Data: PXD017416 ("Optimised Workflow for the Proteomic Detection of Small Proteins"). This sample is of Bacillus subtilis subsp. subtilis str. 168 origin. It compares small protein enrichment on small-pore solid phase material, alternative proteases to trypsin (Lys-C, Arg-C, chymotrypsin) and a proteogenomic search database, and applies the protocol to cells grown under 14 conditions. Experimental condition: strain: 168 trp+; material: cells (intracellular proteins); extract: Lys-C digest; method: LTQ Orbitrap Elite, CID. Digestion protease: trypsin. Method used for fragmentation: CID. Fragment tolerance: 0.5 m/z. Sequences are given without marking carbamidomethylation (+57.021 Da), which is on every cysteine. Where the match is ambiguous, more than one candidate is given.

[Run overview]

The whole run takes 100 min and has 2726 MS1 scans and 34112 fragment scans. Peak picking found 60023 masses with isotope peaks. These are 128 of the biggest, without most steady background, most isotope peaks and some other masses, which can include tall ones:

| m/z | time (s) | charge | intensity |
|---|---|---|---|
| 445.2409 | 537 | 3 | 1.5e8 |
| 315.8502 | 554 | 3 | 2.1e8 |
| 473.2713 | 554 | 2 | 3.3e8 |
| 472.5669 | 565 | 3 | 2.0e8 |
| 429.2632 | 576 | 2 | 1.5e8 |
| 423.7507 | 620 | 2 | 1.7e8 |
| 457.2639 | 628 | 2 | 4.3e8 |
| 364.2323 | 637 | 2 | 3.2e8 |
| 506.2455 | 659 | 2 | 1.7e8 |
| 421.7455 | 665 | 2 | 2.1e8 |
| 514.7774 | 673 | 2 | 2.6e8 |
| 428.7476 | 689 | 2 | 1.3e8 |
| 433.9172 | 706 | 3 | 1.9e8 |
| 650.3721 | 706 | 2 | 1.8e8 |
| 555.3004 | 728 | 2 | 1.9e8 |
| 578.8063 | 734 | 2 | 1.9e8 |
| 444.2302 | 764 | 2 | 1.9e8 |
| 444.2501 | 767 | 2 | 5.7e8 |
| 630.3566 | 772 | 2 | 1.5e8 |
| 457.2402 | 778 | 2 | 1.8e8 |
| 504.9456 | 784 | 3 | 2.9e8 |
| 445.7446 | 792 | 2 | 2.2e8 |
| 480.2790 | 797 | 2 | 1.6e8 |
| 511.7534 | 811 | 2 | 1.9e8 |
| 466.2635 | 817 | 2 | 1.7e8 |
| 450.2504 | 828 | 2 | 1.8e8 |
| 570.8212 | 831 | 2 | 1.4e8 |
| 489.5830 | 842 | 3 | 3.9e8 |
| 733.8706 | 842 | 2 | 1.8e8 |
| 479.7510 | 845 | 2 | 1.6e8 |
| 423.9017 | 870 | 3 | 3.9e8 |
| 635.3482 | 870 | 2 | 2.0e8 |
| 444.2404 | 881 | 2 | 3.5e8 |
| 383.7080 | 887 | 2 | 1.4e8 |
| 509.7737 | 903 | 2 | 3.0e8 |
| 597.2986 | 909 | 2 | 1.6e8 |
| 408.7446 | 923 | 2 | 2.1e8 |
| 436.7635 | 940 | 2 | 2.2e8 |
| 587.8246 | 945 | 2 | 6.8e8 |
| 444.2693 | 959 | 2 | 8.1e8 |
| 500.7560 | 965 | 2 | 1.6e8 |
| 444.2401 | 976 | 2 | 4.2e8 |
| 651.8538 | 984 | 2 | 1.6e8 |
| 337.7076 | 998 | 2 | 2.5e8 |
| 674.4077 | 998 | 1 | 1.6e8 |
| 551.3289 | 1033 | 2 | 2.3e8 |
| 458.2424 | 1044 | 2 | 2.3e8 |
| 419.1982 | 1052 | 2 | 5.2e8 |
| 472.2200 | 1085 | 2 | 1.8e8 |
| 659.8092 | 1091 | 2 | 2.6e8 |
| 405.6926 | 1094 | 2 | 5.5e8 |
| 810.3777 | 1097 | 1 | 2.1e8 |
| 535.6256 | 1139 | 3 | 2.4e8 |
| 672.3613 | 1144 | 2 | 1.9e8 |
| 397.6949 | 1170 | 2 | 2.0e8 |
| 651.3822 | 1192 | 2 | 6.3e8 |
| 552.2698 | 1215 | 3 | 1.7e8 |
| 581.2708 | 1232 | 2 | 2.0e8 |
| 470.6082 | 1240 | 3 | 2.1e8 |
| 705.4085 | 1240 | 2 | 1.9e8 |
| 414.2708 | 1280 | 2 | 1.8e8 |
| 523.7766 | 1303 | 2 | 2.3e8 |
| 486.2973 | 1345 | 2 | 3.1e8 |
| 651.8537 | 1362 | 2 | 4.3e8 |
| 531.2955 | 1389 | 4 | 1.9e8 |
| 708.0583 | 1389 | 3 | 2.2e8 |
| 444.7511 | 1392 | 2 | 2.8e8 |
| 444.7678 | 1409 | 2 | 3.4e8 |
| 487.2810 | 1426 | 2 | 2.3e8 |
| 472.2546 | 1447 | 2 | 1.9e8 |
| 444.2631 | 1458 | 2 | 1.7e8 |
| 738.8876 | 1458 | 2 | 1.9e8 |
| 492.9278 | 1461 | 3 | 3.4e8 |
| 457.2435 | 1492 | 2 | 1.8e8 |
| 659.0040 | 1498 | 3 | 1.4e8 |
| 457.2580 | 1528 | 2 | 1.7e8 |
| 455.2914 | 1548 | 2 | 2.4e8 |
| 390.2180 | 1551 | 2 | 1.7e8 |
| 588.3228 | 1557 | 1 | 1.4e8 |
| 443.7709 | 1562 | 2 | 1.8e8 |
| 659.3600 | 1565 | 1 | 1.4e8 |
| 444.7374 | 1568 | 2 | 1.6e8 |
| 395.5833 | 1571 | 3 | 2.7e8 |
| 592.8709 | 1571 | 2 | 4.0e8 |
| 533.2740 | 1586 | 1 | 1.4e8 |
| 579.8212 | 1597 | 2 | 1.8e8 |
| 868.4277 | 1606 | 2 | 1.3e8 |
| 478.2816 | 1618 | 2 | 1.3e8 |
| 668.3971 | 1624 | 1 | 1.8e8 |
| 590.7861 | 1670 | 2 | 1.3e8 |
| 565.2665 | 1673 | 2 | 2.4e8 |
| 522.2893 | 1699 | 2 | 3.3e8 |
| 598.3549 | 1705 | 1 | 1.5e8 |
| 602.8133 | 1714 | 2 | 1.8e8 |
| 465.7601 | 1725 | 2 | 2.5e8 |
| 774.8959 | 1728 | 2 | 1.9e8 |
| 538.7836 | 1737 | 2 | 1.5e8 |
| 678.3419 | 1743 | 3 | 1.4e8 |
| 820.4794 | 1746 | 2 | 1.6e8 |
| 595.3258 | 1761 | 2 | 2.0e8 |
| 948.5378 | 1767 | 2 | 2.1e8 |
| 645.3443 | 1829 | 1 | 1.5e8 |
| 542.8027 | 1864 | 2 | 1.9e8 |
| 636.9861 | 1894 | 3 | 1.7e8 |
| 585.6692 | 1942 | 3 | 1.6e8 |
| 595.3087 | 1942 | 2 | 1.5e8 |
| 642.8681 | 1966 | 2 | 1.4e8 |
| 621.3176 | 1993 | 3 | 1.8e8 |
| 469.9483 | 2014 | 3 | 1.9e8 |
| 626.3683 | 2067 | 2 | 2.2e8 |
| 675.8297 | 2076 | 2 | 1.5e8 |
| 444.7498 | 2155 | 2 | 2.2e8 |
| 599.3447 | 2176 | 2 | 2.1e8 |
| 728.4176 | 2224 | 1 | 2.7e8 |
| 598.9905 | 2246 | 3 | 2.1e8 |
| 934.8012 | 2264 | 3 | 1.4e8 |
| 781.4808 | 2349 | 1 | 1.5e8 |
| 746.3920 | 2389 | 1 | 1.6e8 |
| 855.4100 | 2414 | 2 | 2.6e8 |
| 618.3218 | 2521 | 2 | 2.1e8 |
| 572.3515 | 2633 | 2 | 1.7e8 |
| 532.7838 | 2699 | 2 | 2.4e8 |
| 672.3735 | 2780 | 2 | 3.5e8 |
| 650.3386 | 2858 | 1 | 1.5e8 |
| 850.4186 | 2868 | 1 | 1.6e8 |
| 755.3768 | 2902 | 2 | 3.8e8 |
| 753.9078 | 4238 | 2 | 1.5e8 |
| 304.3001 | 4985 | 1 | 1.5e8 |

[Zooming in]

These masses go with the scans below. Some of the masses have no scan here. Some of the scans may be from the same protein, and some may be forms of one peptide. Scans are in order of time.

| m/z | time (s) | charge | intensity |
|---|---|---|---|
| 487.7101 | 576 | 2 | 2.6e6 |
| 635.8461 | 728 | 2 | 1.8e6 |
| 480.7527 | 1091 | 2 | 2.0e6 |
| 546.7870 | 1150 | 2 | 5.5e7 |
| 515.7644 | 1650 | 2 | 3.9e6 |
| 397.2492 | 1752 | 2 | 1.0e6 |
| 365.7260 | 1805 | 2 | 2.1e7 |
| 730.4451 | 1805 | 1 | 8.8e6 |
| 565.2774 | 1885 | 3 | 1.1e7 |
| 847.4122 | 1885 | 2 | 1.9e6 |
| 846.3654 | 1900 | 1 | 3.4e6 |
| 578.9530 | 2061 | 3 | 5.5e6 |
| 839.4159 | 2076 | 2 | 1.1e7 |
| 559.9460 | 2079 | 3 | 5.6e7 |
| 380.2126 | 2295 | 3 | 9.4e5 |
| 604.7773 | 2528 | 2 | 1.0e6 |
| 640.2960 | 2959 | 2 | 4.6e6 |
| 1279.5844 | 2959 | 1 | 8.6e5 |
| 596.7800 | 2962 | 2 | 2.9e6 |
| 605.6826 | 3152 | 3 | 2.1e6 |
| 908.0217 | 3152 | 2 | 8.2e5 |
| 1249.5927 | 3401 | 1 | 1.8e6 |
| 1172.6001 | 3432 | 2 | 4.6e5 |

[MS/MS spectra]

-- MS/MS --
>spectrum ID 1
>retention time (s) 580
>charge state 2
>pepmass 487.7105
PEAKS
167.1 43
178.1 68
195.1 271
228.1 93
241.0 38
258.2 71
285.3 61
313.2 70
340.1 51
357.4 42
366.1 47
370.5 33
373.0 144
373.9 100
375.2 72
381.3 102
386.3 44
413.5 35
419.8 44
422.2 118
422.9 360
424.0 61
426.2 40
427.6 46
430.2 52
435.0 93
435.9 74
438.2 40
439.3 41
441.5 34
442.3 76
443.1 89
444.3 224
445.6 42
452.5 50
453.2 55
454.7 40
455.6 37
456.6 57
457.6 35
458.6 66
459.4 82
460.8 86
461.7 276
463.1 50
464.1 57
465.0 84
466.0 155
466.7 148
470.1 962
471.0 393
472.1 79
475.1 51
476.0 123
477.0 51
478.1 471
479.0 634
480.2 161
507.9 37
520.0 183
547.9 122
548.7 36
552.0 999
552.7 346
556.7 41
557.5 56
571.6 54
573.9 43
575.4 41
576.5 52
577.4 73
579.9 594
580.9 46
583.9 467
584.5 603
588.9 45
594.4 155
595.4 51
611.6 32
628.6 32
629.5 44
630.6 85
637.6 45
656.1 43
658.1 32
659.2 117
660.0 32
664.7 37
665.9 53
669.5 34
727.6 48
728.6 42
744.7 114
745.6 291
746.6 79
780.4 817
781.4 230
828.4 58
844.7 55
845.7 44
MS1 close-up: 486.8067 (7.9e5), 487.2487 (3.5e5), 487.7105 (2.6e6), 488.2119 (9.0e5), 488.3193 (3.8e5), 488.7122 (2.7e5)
Peptide candidates: no peptide assigned

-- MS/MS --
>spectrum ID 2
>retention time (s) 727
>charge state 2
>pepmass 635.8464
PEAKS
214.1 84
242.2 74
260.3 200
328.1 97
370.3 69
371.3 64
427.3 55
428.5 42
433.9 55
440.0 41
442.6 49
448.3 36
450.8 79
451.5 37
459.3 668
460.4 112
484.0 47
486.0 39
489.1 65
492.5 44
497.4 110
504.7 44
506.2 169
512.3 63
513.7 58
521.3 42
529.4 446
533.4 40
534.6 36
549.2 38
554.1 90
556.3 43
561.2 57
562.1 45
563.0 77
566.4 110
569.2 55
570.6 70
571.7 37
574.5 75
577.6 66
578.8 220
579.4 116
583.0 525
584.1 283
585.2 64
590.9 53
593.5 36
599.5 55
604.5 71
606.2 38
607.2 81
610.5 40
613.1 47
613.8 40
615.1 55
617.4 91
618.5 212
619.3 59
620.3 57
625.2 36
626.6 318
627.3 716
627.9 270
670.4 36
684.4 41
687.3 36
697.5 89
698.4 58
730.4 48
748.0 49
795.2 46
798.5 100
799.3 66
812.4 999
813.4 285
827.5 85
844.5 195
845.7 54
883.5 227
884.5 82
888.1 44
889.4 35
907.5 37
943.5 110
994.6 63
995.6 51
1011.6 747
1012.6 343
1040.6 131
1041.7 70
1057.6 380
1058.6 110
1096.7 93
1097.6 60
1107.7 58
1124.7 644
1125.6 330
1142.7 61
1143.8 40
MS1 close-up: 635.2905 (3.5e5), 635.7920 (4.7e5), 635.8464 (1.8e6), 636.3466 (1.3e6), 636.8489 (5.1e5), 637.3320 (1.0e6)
Peptide candidates:
- NVNVNRDAQIK - 0.99
From: Proline--tRNA ligase (proS, O31755)
Peak assignments:
| m/z | ion |
|---|---|
| 214.1 | b2+ |
| 242.2 | y2-H2O+ |
| 260.3 | y2+ |
| 328.1 | b3+ |
| 370.3 | y3-H2O+ |
| 427.3 | b4+ |
| 459.3 | y4+ |
| 460.4 | y4+ M+1 |
| 529.4 | y9++ |
| 556.3 | y5-H2O+ |
| 627.3 | p-H2O++ |
| 697.5 | b6+ |
| 730.4 | y6+ |
| 812.4 | b7+ |
| 813.4 | b7+ M+1 |
| 827.5 | y7-NH3+ |
| 844.5 | y7+ |
| 845.7 | y7+ M+1 |
| 883.5 | b8+ |
| 884.5 | b8+ M+1 |
| 943.5 | y8+ |
| 994.6 | b9-NH3+ |
| 995.6 | b9-NH3+ M+1 |
| 1011.6 | b9+ |
| 1012.6 | b9+ M+1 |
| 1040.6 | y9-NH3+ |
| 1041.7 | y9-NH3+ M+1 |
| 1057.6 | y9+ |
| 1058.6 | y9+ M+1 |
| 1107.7 | b10-NH3+ |
| 1124.7 | b10+ |
| 1125.6 | b10+ M+1 |

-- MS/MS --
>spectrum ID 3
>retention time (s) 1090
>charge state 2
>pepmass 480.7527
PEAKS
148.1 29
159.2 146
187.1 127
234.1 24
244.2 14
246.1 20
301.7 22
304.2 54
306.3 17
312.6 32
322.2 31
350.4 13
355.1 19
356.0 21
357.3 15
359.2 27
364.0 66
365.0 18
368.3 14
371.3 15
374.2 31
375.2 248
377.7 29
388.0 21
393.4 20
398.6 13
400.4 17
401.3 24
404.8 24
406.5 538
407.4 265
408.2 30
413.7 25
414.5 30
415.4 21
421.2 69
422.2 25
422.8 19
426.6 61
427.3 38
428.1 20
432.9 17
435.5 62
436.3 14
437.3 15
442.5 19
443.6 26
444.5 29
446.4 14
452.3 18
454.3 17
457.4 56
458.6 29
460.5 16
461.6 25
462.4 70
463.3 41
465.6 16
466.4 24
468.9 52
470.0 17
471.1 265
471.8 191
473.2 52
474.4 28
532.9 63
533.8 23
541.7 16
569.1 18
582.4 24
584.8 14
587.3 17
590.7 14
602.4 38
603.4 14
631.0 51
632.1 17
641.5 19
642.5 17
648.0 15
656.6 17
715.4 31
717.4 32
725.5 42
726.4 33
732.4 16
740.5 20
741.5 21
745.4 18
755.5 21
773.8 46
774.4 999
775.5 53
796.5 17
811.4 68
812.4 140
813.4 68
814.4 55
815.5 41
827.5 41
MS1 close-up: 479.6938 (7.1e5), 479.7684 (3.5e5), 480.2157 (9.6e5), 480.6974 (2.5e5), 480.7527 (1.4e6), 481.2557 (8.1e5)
Peptide candidates:
- SVGDEVQVK - 0.99
From: General stress protein 13 (yugI, P80870)
Peak assignments:
| m/z | ion |
|---|---|
| 159.2 | a2+ |
| 187.1 | b2+ |
| 246.1 | y2+ |
| 374.2 | y3+ |
| 471.8 | p-H2O++ |
| 473.2 | y4+ |
| 602.4 | y5+ |
| 603.4 | y5+ M+1 |
| 715.4 | b7+ |
| 717.4 | y6+ |
| 774.4 | y7+ |
| 775.5 | y7+ M+1 |

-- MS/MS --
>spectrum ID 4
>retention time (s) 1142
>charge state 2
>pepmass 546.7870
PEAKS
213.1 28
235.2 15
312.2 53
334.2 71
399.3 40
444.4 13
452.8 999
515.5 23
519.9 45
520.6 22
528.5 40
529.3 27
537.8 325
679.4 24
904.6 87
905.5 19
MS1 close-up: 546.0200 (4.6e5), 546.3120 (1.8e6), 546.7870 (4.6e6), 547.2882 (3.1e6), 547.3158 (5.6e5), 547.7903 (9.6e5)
Peptide candidates:
- STPQGFNTLK - 0.60
From: General stress protein 13 (yugI, P80870), if the peptide is right
Peak assignments:
| m/z | ion |
|---|---|
| 452.8 | y8++ |
| 537.8 | p-H2O++ |
| 679.4 | y6+ |
| 904.6 | y8+ |
| 905.5 | y8+ M+1 |

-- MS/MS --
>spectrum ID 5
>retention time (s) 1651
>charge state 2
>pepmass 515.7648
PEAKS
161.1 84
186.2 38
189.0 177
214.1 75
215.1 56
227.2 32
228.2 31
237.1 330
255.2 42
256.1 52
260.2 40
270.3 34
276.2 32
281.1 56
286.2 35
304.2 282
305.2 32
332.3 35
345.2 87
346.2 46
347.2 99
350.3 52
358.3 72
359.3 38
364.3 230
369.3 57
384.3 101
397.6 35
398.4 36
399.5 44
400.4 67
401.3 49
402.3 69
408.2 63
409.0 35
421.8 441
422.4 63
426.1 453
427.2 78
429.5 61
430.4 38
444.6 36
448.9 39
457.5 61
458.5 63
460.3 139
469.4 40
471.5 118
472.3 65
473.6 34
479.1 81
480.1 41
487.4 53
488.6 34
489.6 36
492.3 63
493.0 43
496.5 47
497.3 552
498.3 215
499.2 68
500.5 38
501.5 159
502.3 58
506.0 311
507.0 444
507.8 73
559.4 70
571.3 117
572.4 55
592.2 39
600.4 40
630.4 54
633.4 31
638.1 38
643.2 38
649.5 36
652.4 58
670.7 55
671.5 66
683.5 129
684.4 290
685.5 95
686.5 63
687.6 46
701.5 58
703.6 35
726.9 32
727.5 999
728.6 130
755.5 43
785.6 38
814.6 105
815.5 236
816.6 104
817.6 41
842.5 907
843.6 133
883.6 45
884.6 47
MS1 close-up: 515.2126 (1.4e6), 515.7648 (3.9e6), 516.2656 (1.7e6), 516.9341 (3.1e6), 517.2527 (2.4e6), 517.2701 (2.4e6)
Peptide candidates:
- GMDPAVLAEK - 0.99
From: Phenylalanine--tRNA ligase beta subunit (pheT, P17922)
Peak assignments:
| m/z | ion |
|---|---|
| 161.1 | a2+ |
| 189.0 | b2+ |
| 286.2 | b3-H2O+ |
| 304.2 | b3+ |
| 347.2 | y3+ |
| 364.3 | y7++ |
| 421.8 | y8++ |
| 460.3 | y4+ |
| 507.0 | p-H2O++ |
| 559.4 | y5+ |
| 571.3 | b6+ |
| 572.4 | b6+ M+1 |
| 630.4 | y6+ |
| 684.4 | b7+ |
| 685.5 | b7+ M+1 |
| 727.5 | y7+ |
| 728.6 | y7+ M+1 |
| 755.5 | b8+ |
| 842.5 | y8+ |
| 843.6 | y8+ M+1 |
| 884.6 | b9+ |

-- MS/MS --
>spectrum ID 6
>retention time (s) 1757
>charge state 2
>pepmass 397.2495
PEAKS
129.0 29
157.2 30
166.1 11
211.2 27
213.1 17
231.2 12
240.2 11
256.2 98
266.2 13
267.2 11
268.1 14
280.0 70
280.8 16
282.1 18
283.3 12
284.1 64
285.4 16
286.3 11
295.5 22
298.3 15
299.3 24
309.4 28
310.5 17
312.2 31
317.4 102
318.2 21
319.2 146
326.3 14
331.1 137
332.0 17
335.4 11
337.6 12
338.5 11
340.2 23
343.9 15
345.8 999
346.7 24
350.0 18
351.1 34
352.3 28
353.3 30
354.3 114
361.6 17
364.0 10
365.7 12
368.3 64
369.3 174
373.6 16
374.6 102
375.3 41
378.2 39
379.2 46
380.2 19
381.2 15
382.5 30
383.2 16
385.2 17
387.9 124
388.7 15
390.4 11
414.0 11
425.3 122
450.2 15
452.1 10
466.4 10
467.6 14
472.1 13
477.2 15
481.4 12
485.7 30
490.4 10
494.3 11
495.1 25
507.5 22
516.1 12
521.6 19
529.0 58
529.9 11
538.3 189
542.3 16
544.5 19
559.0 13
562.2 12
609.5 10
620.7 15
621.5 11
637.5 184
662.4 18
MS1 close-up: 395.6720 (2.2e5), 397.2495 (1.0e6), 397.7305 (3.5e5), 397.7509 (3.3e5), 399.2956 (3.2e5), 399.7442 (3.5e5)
Peptide candidates:
- GVVIGHVL - 0.99
From: Phenylalanine--tRNA ligase beta subunit (pheT, P17922)
Peak assignments:
| m/z | ion |
|---|---|
| 129.0 | a2+ |
| 157.2 | b2+ |
| 256.2 | b3+ |
| 319.2 | y6++ |
| 368.3 | y3+ |
| 369.3 | b4+ |
| 425.3 | y4+ |
| 538.3 | y5+ |
| 637.5 | y6+ |

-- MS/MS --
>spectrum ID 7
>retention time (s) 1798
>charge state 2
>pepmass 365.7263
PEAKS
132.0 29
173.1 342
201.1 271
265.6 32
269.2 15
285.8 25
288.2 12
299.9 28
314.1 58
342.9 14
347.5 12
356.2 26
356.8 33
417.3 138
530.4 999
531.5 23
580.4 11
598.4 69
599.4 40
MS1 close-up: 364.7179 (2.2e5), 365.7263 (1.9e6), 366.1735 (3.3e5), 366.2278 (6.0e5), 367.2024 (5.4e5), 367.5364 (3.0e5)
Peptide candidates:
- SLKNGVI - 0.85
From: UDP-glucose 6-dehydrogenase TuaD (tuaD, O32271)
Peak assignments:
| m/z | ion |
|---|---|
| 132.0 | y1+ |
| 173.1 | a2+ |
| 201.1 | b2+ |
| 265.6 | y5++ |
| 288.2 | y3+ |
| 356.8 | p-H2O++ |
| 530.4 | y5+ |
| 531.5 | y5+ M+1 |
| 599.4 | b6+ |

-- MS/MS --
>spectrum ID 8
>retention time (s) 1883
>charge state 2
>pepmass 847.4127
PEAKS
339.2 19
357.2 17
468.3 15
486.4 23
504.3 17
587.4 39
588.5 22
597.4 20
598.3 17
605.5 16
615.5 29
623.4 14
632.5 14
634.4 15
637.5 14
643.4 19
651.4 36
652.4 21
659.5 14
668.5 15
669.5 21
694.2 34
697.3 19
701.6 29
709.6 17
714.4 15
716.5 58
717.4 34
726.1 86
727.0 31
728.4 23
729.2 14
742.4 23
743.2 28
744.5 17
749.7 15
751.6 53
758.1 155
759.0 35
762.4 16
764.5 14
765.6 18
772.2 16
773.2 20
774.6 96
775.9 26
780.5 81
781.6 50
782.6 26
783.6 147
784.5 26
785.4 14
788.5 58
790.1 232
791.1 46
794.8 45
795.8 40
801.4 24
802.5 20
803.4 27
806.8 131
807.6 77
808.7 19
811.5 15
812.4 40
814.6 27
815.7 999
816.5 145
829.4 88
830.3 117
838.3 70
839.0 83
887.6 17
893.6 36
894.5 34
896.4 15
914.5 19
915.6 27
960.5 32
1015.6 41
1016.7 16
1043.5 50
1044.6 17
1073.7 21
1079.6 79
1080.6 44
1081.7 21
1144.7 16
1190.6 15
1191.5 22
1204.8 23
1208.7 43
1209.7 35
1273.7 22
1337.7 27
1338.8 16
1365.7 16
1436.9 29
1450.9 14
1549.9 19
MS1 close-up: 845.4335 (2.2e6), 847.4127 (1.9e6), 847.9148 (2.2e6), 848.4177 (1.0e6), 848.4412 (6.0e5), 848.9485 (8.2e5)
Peptide candidates:
- DKLEEWIEM[Oxidation]SNRK - 0.99
From: General stress protein 13 (yugI, P80870)
Peak assignments:
| m/z | ion |
|---|---|
| 587.4 | a5+ |
| 597.4 | b5-H2O+ |
| 615.5 | b5+ |
| 651.4 | y5+ |
| 669.5 | y10++ |
| 726.1 | y11++ |
| 774.6 | b12++ |
| 780.5 | y6+ |
| 781.6 | y6+ M+1 |
| 783.6 | b6-H2O+ |
| 790.1 | y12++ |
| 801.4 | b6+ |
| 893.6 | y7+ |
| 1015.6 | a8+ |
| 1043.5 | b8+ |
| 1044.6 | b8+ M+1 |
| 1079.6 | y8+ |
| 1080.6 | y8+ M+1 |
| 1208.7 | y9+ |
| 1209.7 | y9+ M+1 |
| 1337.7 | y10+ |
| 1338.8 | y10+ M+1 |

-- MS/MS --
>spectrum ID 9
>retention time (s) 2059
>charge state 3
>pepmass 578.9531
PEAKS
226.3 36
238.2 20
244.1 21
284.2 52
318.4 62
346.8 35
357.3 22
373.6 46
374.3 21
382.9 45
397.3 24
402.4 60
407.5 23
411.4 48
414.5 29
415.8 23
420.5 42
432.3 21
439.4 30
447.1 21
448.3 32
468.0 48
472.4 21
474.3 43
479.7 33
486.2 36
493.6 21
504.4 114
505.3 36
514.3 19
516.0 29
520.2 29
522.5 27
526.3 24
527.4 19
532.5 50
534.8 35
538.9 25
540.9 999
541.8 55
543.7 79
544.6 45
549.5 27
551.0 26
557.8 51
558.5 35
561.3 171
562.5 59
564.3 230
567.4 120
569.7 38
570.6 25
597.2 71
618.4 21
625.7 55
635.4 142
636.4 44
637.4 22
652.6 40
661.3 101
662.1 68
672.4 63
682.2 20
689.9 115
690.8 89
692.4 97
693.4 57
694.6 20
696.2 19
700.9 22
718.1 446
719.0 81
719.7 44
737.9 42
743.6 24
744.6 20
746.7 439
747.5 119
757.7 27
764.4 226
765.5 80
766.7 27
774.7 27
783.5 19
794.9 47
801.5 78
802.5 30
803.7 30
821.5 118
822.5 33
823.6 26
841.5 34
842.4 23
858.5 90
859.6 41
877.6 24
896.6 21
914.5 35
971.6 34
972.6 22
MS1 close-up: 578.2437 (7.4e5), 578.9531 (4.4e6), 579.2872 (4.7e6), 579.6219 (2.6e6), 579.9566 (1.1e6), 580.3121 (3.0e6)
Peptide candidates: no confident match

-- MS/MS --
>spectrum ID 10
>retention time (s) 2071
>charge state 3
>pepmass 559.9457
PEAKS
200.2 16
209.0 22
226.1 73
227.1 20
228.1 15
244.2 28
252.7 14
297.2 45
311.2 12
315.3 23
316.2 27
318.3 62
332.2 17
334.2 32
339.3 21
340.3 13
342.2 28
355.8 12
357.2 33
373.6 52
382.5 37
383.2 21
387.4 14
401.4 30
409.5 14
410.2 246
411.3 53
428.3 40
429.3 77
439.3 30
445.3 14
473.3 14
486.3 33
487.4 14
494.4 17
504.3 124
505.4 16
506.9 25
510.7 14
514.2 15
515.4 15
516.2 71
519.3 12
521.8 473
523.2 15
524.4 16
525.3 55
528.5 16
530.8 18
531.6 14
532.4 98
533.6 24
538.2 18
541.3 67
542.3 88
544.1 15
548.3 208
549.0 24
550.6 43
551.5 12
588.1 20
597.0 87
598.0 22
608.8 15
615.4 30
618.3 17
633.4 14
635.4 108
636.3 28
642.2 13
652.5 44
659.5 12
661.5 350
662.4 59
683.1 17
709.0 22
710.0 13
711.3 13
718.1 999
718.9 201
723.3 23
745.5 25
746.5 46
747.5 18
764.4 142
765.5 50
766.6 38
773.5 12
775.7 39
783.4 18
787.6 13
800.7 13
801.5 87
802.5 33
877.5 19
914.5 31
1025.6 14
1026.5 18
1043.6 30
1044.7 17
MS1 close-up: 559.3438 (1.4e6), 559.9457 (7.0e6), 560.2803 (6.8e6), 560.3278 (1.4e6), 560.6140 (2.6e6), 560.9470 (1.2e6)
Compared with scan 8, the neutral mass is about 16.00 Da lighter. Shared peaks include that scan's b5+, b6+ and b8+. Moved by the same mass, divided by the ion's charge: scan 8's y5+ to 635.4, y6+ to 764.4, y10++ to 661.5, y11++ to 718.1.
Peptide candidates:
- DKLEEWIEMSNRK - 0.99
From: General stress protein 13 (yugI, P80870)
Peak assignments:
| m/z | ion |
|---|---|
| 244.2 | b2+ |
| 339.3 | b3-H2O+ |
| 357.2 | b3+ |
| 401.4 | b6++ |
| 439.3 | y7++ |
| 504.3 | y4+ |
| 505.4 | y4+ M+1 |
| 521.8 | y12+++ |
| 532.4 | y8++ |
| 597.0 | y9++ |
| 615.4 | b5+ |
| 635.4 | y5+ |
| 636.3 | y5+ M+1 |
| 661.5 | y10++ |
| 718.1 | y11++ |
| 764.4 | y6+ |
| 765.5 | y6+ M+1 |
| 801.5 | b6+ |
| 802.5 | b6+ M+1 |
| 914.5 | b7+ |
| 1043.6 | b8+ |
| 1044.7 | b8+ M+1 |

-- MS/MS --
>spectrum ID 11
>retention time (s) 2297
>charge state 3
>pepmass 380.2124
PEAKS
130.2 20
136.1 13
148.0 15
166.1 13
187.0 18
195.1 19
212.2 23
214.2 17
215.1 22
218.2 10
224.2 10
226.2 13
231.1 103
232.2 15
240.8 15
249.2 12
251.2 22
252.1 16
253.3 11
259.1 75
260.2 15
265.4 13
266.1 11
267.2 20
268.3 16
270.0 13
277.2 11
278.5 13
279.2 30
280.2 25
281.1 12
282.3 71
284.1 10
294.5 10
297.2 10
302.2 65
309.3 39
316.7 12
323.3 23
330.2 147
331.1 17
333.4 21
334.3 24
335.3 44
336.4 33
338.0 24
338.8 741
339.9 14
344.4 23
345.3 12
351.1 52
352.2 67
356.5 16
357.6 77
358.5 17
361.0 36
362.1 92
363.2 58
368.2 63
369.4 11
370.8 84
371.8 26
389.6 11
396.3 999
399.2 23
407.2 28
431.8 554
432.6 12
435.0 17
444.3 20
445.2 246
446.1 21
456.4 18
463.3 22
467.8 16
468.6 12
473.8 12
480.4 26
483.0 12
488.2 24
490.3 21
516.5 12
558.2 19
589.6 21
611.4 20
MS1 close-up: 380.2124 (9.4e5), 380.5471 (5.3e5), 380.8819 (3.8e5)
Peptide candidates:
- EFADLRFIK - 0.99
From: Proline--tRNA ligase (proS, O31755)
Peak assignments:
| m/z | ion |
|---|---|
| 338.8 | y5++ |
| 396.3 | y6++ |
| 407.2 | y3+ |
| 431.8 | y7++ |
| 445.2 | b4-H2O+ |
| 446.1 | b4-H2O+ M+1 |
| 463.3 | b4+ |

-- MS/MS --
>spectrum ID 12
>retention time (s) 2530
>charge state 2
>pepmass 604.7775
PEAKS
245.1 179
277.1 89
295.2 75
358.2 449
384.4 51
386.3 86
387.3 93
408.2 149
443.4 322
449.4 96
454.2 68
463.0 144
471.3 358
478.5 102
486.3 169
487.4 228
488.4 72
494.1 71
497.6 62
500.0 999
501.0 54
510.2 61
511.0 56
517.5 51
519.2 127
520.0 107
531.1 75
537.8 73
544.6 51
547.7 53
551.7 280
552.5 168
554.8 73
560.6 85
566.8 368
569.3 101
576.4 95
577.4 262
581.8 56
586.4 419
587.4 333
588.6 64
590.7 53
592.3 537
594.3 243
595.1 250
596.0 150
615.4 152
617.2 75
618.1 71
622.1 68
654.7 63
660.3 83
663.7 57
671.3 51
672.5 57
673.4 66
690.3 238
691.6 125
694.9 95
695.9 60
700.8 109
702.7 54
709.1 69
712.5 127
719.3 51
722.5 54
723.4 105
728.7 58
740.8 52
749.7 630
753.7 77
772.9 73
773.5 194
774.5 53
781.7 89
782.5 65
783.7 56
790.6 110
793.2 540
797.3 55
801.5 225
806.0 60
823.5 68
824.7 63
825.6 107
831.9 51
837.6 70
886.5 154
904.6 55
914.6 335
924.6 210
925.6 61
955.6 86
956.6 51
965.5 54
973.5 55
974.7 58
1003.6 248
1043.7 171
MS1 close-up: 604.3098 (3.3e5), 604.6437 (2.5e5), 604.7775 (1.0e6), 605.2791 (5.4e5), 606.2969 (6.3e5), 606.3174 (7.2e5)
Against scan 8, this peptide measures about 485.27 Da lighter. Shared peaks include that scan's b5+, b6+ and b8+. Moved by the same mass: that scan's y6+ to 295.2 (y2+ here), y7+ to 408.2 (y3+ here), y8+ to 594.3 (y4+ here), y9+ to 723.4 (y5+ here).
Peptide candidates:
- DKLEEWIEM[Oxidation] - 0.85
From: General stress protein 13 (yugI, P80870)
Peak assignments:
| m/z | ion |
|---|---|
| 295.2 | y2+ |
| 408.2 | y3+ |
| 486.3 | b4+ |
| 594.3 | y4+ |
| 615.4 | b5+ |
| 723.4 | y5+ |
| 801.5 | b6+ |
| 886.5 | a7+ |
| 914.6 | b7+ |
| 965.5 | y7+ |
| 1043.7 | b8+ |

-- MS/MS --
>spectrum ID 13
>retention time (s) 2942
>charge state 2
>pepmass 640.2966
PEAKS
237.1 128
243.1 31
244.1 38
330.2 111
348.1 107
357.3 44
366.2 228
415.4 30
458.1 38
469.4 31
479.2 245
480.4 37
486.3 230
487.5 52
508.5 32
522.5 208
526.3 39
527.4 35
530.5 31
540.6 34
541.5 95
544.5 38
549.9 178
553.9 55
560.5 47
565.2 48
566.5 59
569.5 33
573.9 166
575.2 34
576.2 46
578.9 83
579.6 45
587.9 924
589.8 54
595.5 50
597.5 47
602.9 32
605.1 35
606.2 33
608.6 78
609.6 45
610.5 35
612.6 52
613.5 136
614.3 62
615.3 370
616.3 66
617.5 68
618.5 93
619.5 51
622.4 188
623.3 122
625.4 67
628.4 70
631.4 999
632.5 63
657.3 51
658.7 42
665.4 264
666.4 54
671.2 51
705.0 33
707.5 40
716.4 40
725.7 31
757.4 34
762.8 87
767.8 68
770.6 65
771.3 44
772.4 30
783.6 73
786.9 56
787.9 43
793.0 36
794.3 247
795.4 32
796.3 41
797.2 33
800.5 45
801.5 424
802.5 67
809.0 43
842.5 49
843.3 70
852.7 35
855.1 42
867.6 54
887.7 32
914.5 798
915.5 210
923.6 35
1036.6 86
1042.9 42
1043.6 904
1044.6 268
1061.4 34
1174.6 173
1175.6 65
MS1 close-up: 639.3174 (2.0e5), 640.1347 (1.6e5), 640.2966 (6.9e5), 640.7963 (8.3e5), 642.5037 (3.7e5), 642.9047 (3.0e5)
Relative to scan 10, the neutral mass is about 398.24 Da lighter. The peaks in common include scan 10's b2+, b3+, b5+, b6+, b7+ and b8+. Shifted by that mass: that scan's y5+ to 237.1 (y2+ here), y6+ to 366.2 (y3+ here).
Peptide candidates:
- DKLEEWIEMS - 0.99
From: General stress protein 13 (yugI, P80870)
Peak assignments:
| m/z | ion |
|---|---|
| 237.1 | y2+ |
| 244.1 | b2+ |
| 348.1 | y3-H2O+ |
| 357.3 | b3+ |
| 366.2 | y3+ |
| 479.2 | y4+ |
| 480.4 | y4+ M+1 |
| 486.3 | b4+ |
| 487.5 | b4+ M+1 |
| 522.5 | b8++ |
| 573.9 | y9-H2O++ |
| 587.9 | b9++ |
| 615.3 | b5+ |
| 616.3 | b5+ M+1 |
| 631.4 | p-H2O++ |
| 665.4 | y5+ |
| 666.4 | y5+ M+1 |
| 794.3 | y6+ |
| 795.4 | y6+ M+1 |
| 801.5 | b6+ |
| 802.5 | b6+ M+1 |
| 914.5 | b7+ |
| 915.5 | b7+ M+1 |
| 1036.6 | y8+ |
| 1043.6 | b8+ |
| 1044.6 | b8+ M+1 |
| 1174.6 | b9+ |
| 1175.6 | b9+ M+1 |

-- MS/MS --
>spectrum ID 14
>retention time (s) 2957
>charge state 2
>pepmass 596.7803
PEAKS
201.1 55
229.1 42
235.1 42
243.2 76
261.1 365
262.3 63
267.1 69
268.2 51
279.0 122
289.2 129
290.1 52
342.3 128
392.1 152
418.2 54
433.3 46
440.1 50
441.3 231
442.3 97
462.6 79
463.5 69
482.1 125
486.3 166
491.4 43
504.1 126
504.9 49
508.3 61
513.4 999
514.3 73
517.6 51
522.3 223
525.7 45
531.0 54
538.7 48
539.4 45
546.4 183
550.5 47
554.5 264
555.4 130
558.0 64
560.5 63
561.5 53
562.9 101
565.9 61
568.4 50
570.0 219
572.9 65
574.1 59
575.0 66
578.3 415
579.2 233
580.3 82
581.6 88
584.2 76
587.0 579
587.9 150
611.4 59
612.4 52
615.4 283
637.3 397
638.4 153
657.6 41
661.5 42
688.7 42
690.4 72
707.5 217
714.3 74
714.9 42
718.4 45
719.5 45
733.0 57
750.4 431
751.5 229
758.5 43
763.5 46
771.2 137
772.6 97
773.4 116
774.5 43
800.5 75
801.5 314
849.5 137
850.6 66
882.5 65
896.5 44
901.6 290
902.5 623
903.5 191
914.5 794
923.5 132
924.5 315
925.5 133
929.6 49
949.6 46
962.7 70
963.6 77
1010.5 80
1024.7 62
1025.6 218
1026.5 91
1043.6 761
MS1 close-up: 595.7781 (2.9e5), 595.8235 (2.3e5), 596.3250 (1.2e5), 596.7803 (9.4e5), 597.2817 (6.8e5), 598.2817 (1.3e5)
Relative to scan 12, the neutral mass is about 15.99 Da lighter. Recurring here: scan 12's b4+, b5+, b6+, b7+ and b8+. Moved by the same mass: scan 12's y2+ to 279.0, y3+ to 392.1, y4+ to 578.3, y5+ to 707.5, y7+ to 949.6.
Peptide candidates:
- DKLEEWIEM - 0.99
From: General stress protein 13 (yugI, P80870)
Peak assignments:
| m/z | ion |
|---|---|
| 279.0 | y2+ |
| 392.1 | y3+ |
| 486.3 | b4+ |
| 522.3 | b8++ |
| 578.3 | y4+ |
| 615.4 | b5+ |
| 707.5 | y5+ |
| 773.4 | a6+ |
| 801.5 | b6+ |
| 896.5 | b7-H2O+ |
| 914.5 | b7+ |
| 949.6 | y7+ |
| 1025.6 | b8-H2O+ |
| 1043.6 | b8+ |

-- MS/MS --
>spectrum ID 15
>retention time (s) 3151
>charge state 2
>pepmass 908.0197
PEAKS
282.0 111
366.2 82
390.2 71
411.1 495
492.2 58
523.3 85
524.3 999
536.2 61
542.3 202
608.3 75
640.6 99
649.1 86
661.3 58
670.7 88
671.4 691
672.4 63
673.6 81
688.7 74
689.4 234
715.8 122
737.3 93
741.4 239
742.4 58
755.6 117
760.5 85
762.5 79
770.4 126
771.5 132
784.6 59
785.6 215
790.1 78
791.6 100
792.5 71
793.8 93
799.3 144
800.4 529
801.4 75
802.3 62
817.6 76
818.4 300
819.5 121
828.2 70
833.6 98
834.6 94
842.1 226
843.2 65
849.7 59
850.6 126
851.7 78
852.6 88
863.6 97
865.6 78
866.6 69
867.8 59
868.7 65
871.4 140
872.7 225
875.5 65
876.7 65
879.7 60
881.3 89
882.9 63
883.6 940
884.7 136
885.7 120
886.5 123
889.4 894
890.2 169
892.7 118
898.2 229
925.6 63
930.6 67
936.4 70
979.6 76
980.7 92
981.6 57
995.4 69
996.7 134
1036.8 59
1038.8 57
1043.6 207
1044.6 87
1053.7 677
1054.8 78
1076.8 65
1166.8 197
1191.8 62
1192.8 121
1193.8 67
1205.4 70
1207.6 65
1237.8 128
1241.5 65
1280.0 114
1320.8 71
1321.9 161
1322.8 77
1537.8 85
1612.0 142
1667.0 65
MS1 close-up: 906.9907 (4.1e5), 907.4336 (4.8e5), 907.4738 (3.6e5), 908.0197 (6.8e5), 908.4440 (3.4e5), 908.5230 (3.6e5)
Peptide candidates:
- FADSDLIGLPIRITVGK - 0.99
From: Proline--tRNA ligase (proS, O31755)
Peak assignments:
| m/z | ion |
|---|---|
| 536.2 | b5+ |
| 640.6 | y12++ |
| 673.6 | y6+ |
| 741.4 | y14++ |
| 762.5 | b7+ |
| 819.5 | b8+ |
| 865.6 | y8-H2O+ |
| 883.6 | y8+ |
| 884.7 | y8+ M+1 |
| 996.7 | y9+ |
| 1036.8 | y10-NH3+ |
| 1053.7 | y10+ |
| 1054.8 | y10+ M+1 |
| 1166.8 | y11+ |
| 1280.0 | y12+ |
| 1612.0 | b15+ |

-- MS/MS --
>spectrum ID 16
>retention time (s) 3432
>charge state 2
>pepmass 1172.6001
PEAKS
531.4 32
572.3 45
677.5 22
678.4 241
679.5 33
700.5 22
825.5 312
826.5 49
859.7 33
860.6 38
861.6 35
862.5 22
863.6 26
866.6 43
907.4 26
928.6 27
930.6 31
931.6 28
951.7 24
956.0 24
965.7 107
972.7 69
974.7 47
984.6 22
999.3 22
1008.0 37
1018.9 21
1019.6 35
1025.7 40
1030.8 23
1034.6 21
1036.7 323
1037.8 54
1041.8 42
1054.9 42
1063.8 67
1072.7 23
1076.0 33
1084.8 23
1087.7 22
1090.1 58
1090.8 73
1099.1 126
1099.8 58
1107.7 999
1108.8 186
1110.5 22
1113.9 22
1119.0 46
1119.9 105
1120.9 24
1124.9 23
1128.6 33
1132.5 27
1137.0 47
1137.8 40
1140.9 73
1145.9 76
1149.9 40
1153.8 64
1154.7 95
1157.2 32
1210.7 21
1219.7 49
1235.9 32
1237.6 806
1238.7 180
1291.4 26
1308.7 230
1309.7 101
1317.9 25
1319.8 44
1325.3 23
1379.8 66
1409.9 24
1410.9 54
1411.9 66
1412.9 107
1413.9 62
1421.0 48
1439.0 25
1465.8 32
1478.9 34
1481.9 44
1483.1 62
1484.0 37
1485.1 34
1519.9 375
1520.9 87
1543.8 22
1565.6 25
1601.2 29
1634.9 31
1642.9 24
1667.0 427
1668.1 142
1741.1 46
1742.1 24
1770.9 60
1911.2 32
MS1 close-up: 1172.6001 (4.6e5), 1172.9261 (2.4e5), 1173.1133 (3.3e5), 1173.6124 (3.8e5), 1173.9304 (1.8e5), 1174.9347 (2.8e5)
Peptide candidates:
- EEDTKPVETERVAGAVTGLWR with an M+1 precursor - 0.25
From: Phenylalanine--tRNA ligase beta subunit (pheT, P17922), if the peptide is right
Peak assignments:
| m/z | ion |
|---|---|
| 531.4 | y4+ |
| 928.6 | b8+ |
| 930.6 | y9+ |
| 1107.7 | y20++ |
| 1741.1 | y16+ |
| 1742.1 | y16+ M+1 |

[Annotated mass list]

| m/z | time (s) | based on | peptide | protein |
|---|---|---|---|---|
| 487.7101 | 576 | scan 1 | unknown | - |
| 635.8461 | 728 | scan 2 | NVNVNRDAQIK | proS |
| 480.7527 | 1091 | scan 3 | SVGDEVQVK | yugI |
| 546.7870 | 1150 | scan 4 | STPQGFNTLK (uncertain) | yugI, if the peptide is right |
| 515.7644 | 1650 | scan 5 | GMDPAVLAEK | pheT |
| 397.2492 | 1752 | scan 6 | GVVIGHVL | pheT |
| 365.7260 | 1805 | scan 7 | SLKNGVI | tuaD |
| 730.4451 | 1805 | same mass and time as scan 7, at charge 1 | SLKNGVI | tuaD |
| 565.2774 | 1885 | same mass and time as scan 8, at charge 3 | DKLEEWIEM[Oxidation]SNRK | yugI |
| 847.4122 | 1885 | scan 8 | DKLEEWIEM[Oxidation]SNRK | yugI |
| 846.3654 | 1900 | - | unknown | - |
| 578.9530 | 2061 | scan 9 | unknown | - |
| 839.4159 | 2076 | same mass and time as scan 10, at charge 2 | DKLEEWIEMSNRK | yugI |
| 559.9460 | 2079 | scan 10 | DKLEEWIEMSNRK | yugI |
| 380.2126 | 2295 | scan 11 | EFADLRFIK | proS |
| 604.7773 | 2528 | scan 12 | DKLEEWIEM[Oxidation] | yugI |
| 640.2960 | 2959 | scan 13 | DKLEEWIEMS | yugI |
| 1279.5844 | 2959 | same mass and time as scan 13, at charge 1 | DKLEEWIEMS | yugI |
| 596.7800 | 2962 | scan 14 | DKLEEWIEM | yugI |
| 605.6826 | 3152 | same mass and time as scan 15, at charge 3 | FADSDLIGLPIRITVGK | proS |
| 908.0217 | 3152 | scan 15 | FADSDLIGLPIRITVGK | proS |
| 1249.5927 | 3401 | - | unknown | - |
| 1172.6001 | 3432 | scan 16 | EEDTKPVETERVAGAVTGLWR with an M+1 precursor (only a guess) | pheT, if the peptide is right |

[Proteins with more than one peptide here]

- Scans 2, 11 and 15: 3 peptides of Proline--tRNA ligase (proS, O31755). These scans cover residues 369-388 and 516-532 of its 564 residues.
- Scans 3, 8, 10, 12, 13 and 14: 4 peptides of General stress protein 13 (yugI, P80870). These scans cover residues 53-61 and 113-125 of its 130 residues. Scan 4 may belong here too.
- Scans 5 and 6: 2 peptides of Phenylalanine--tRNA ligase beta subunit (pheT, P17922). These scans cover residues 16-25 and 45-52 of its 804 residues. Scan 16 may belong here too.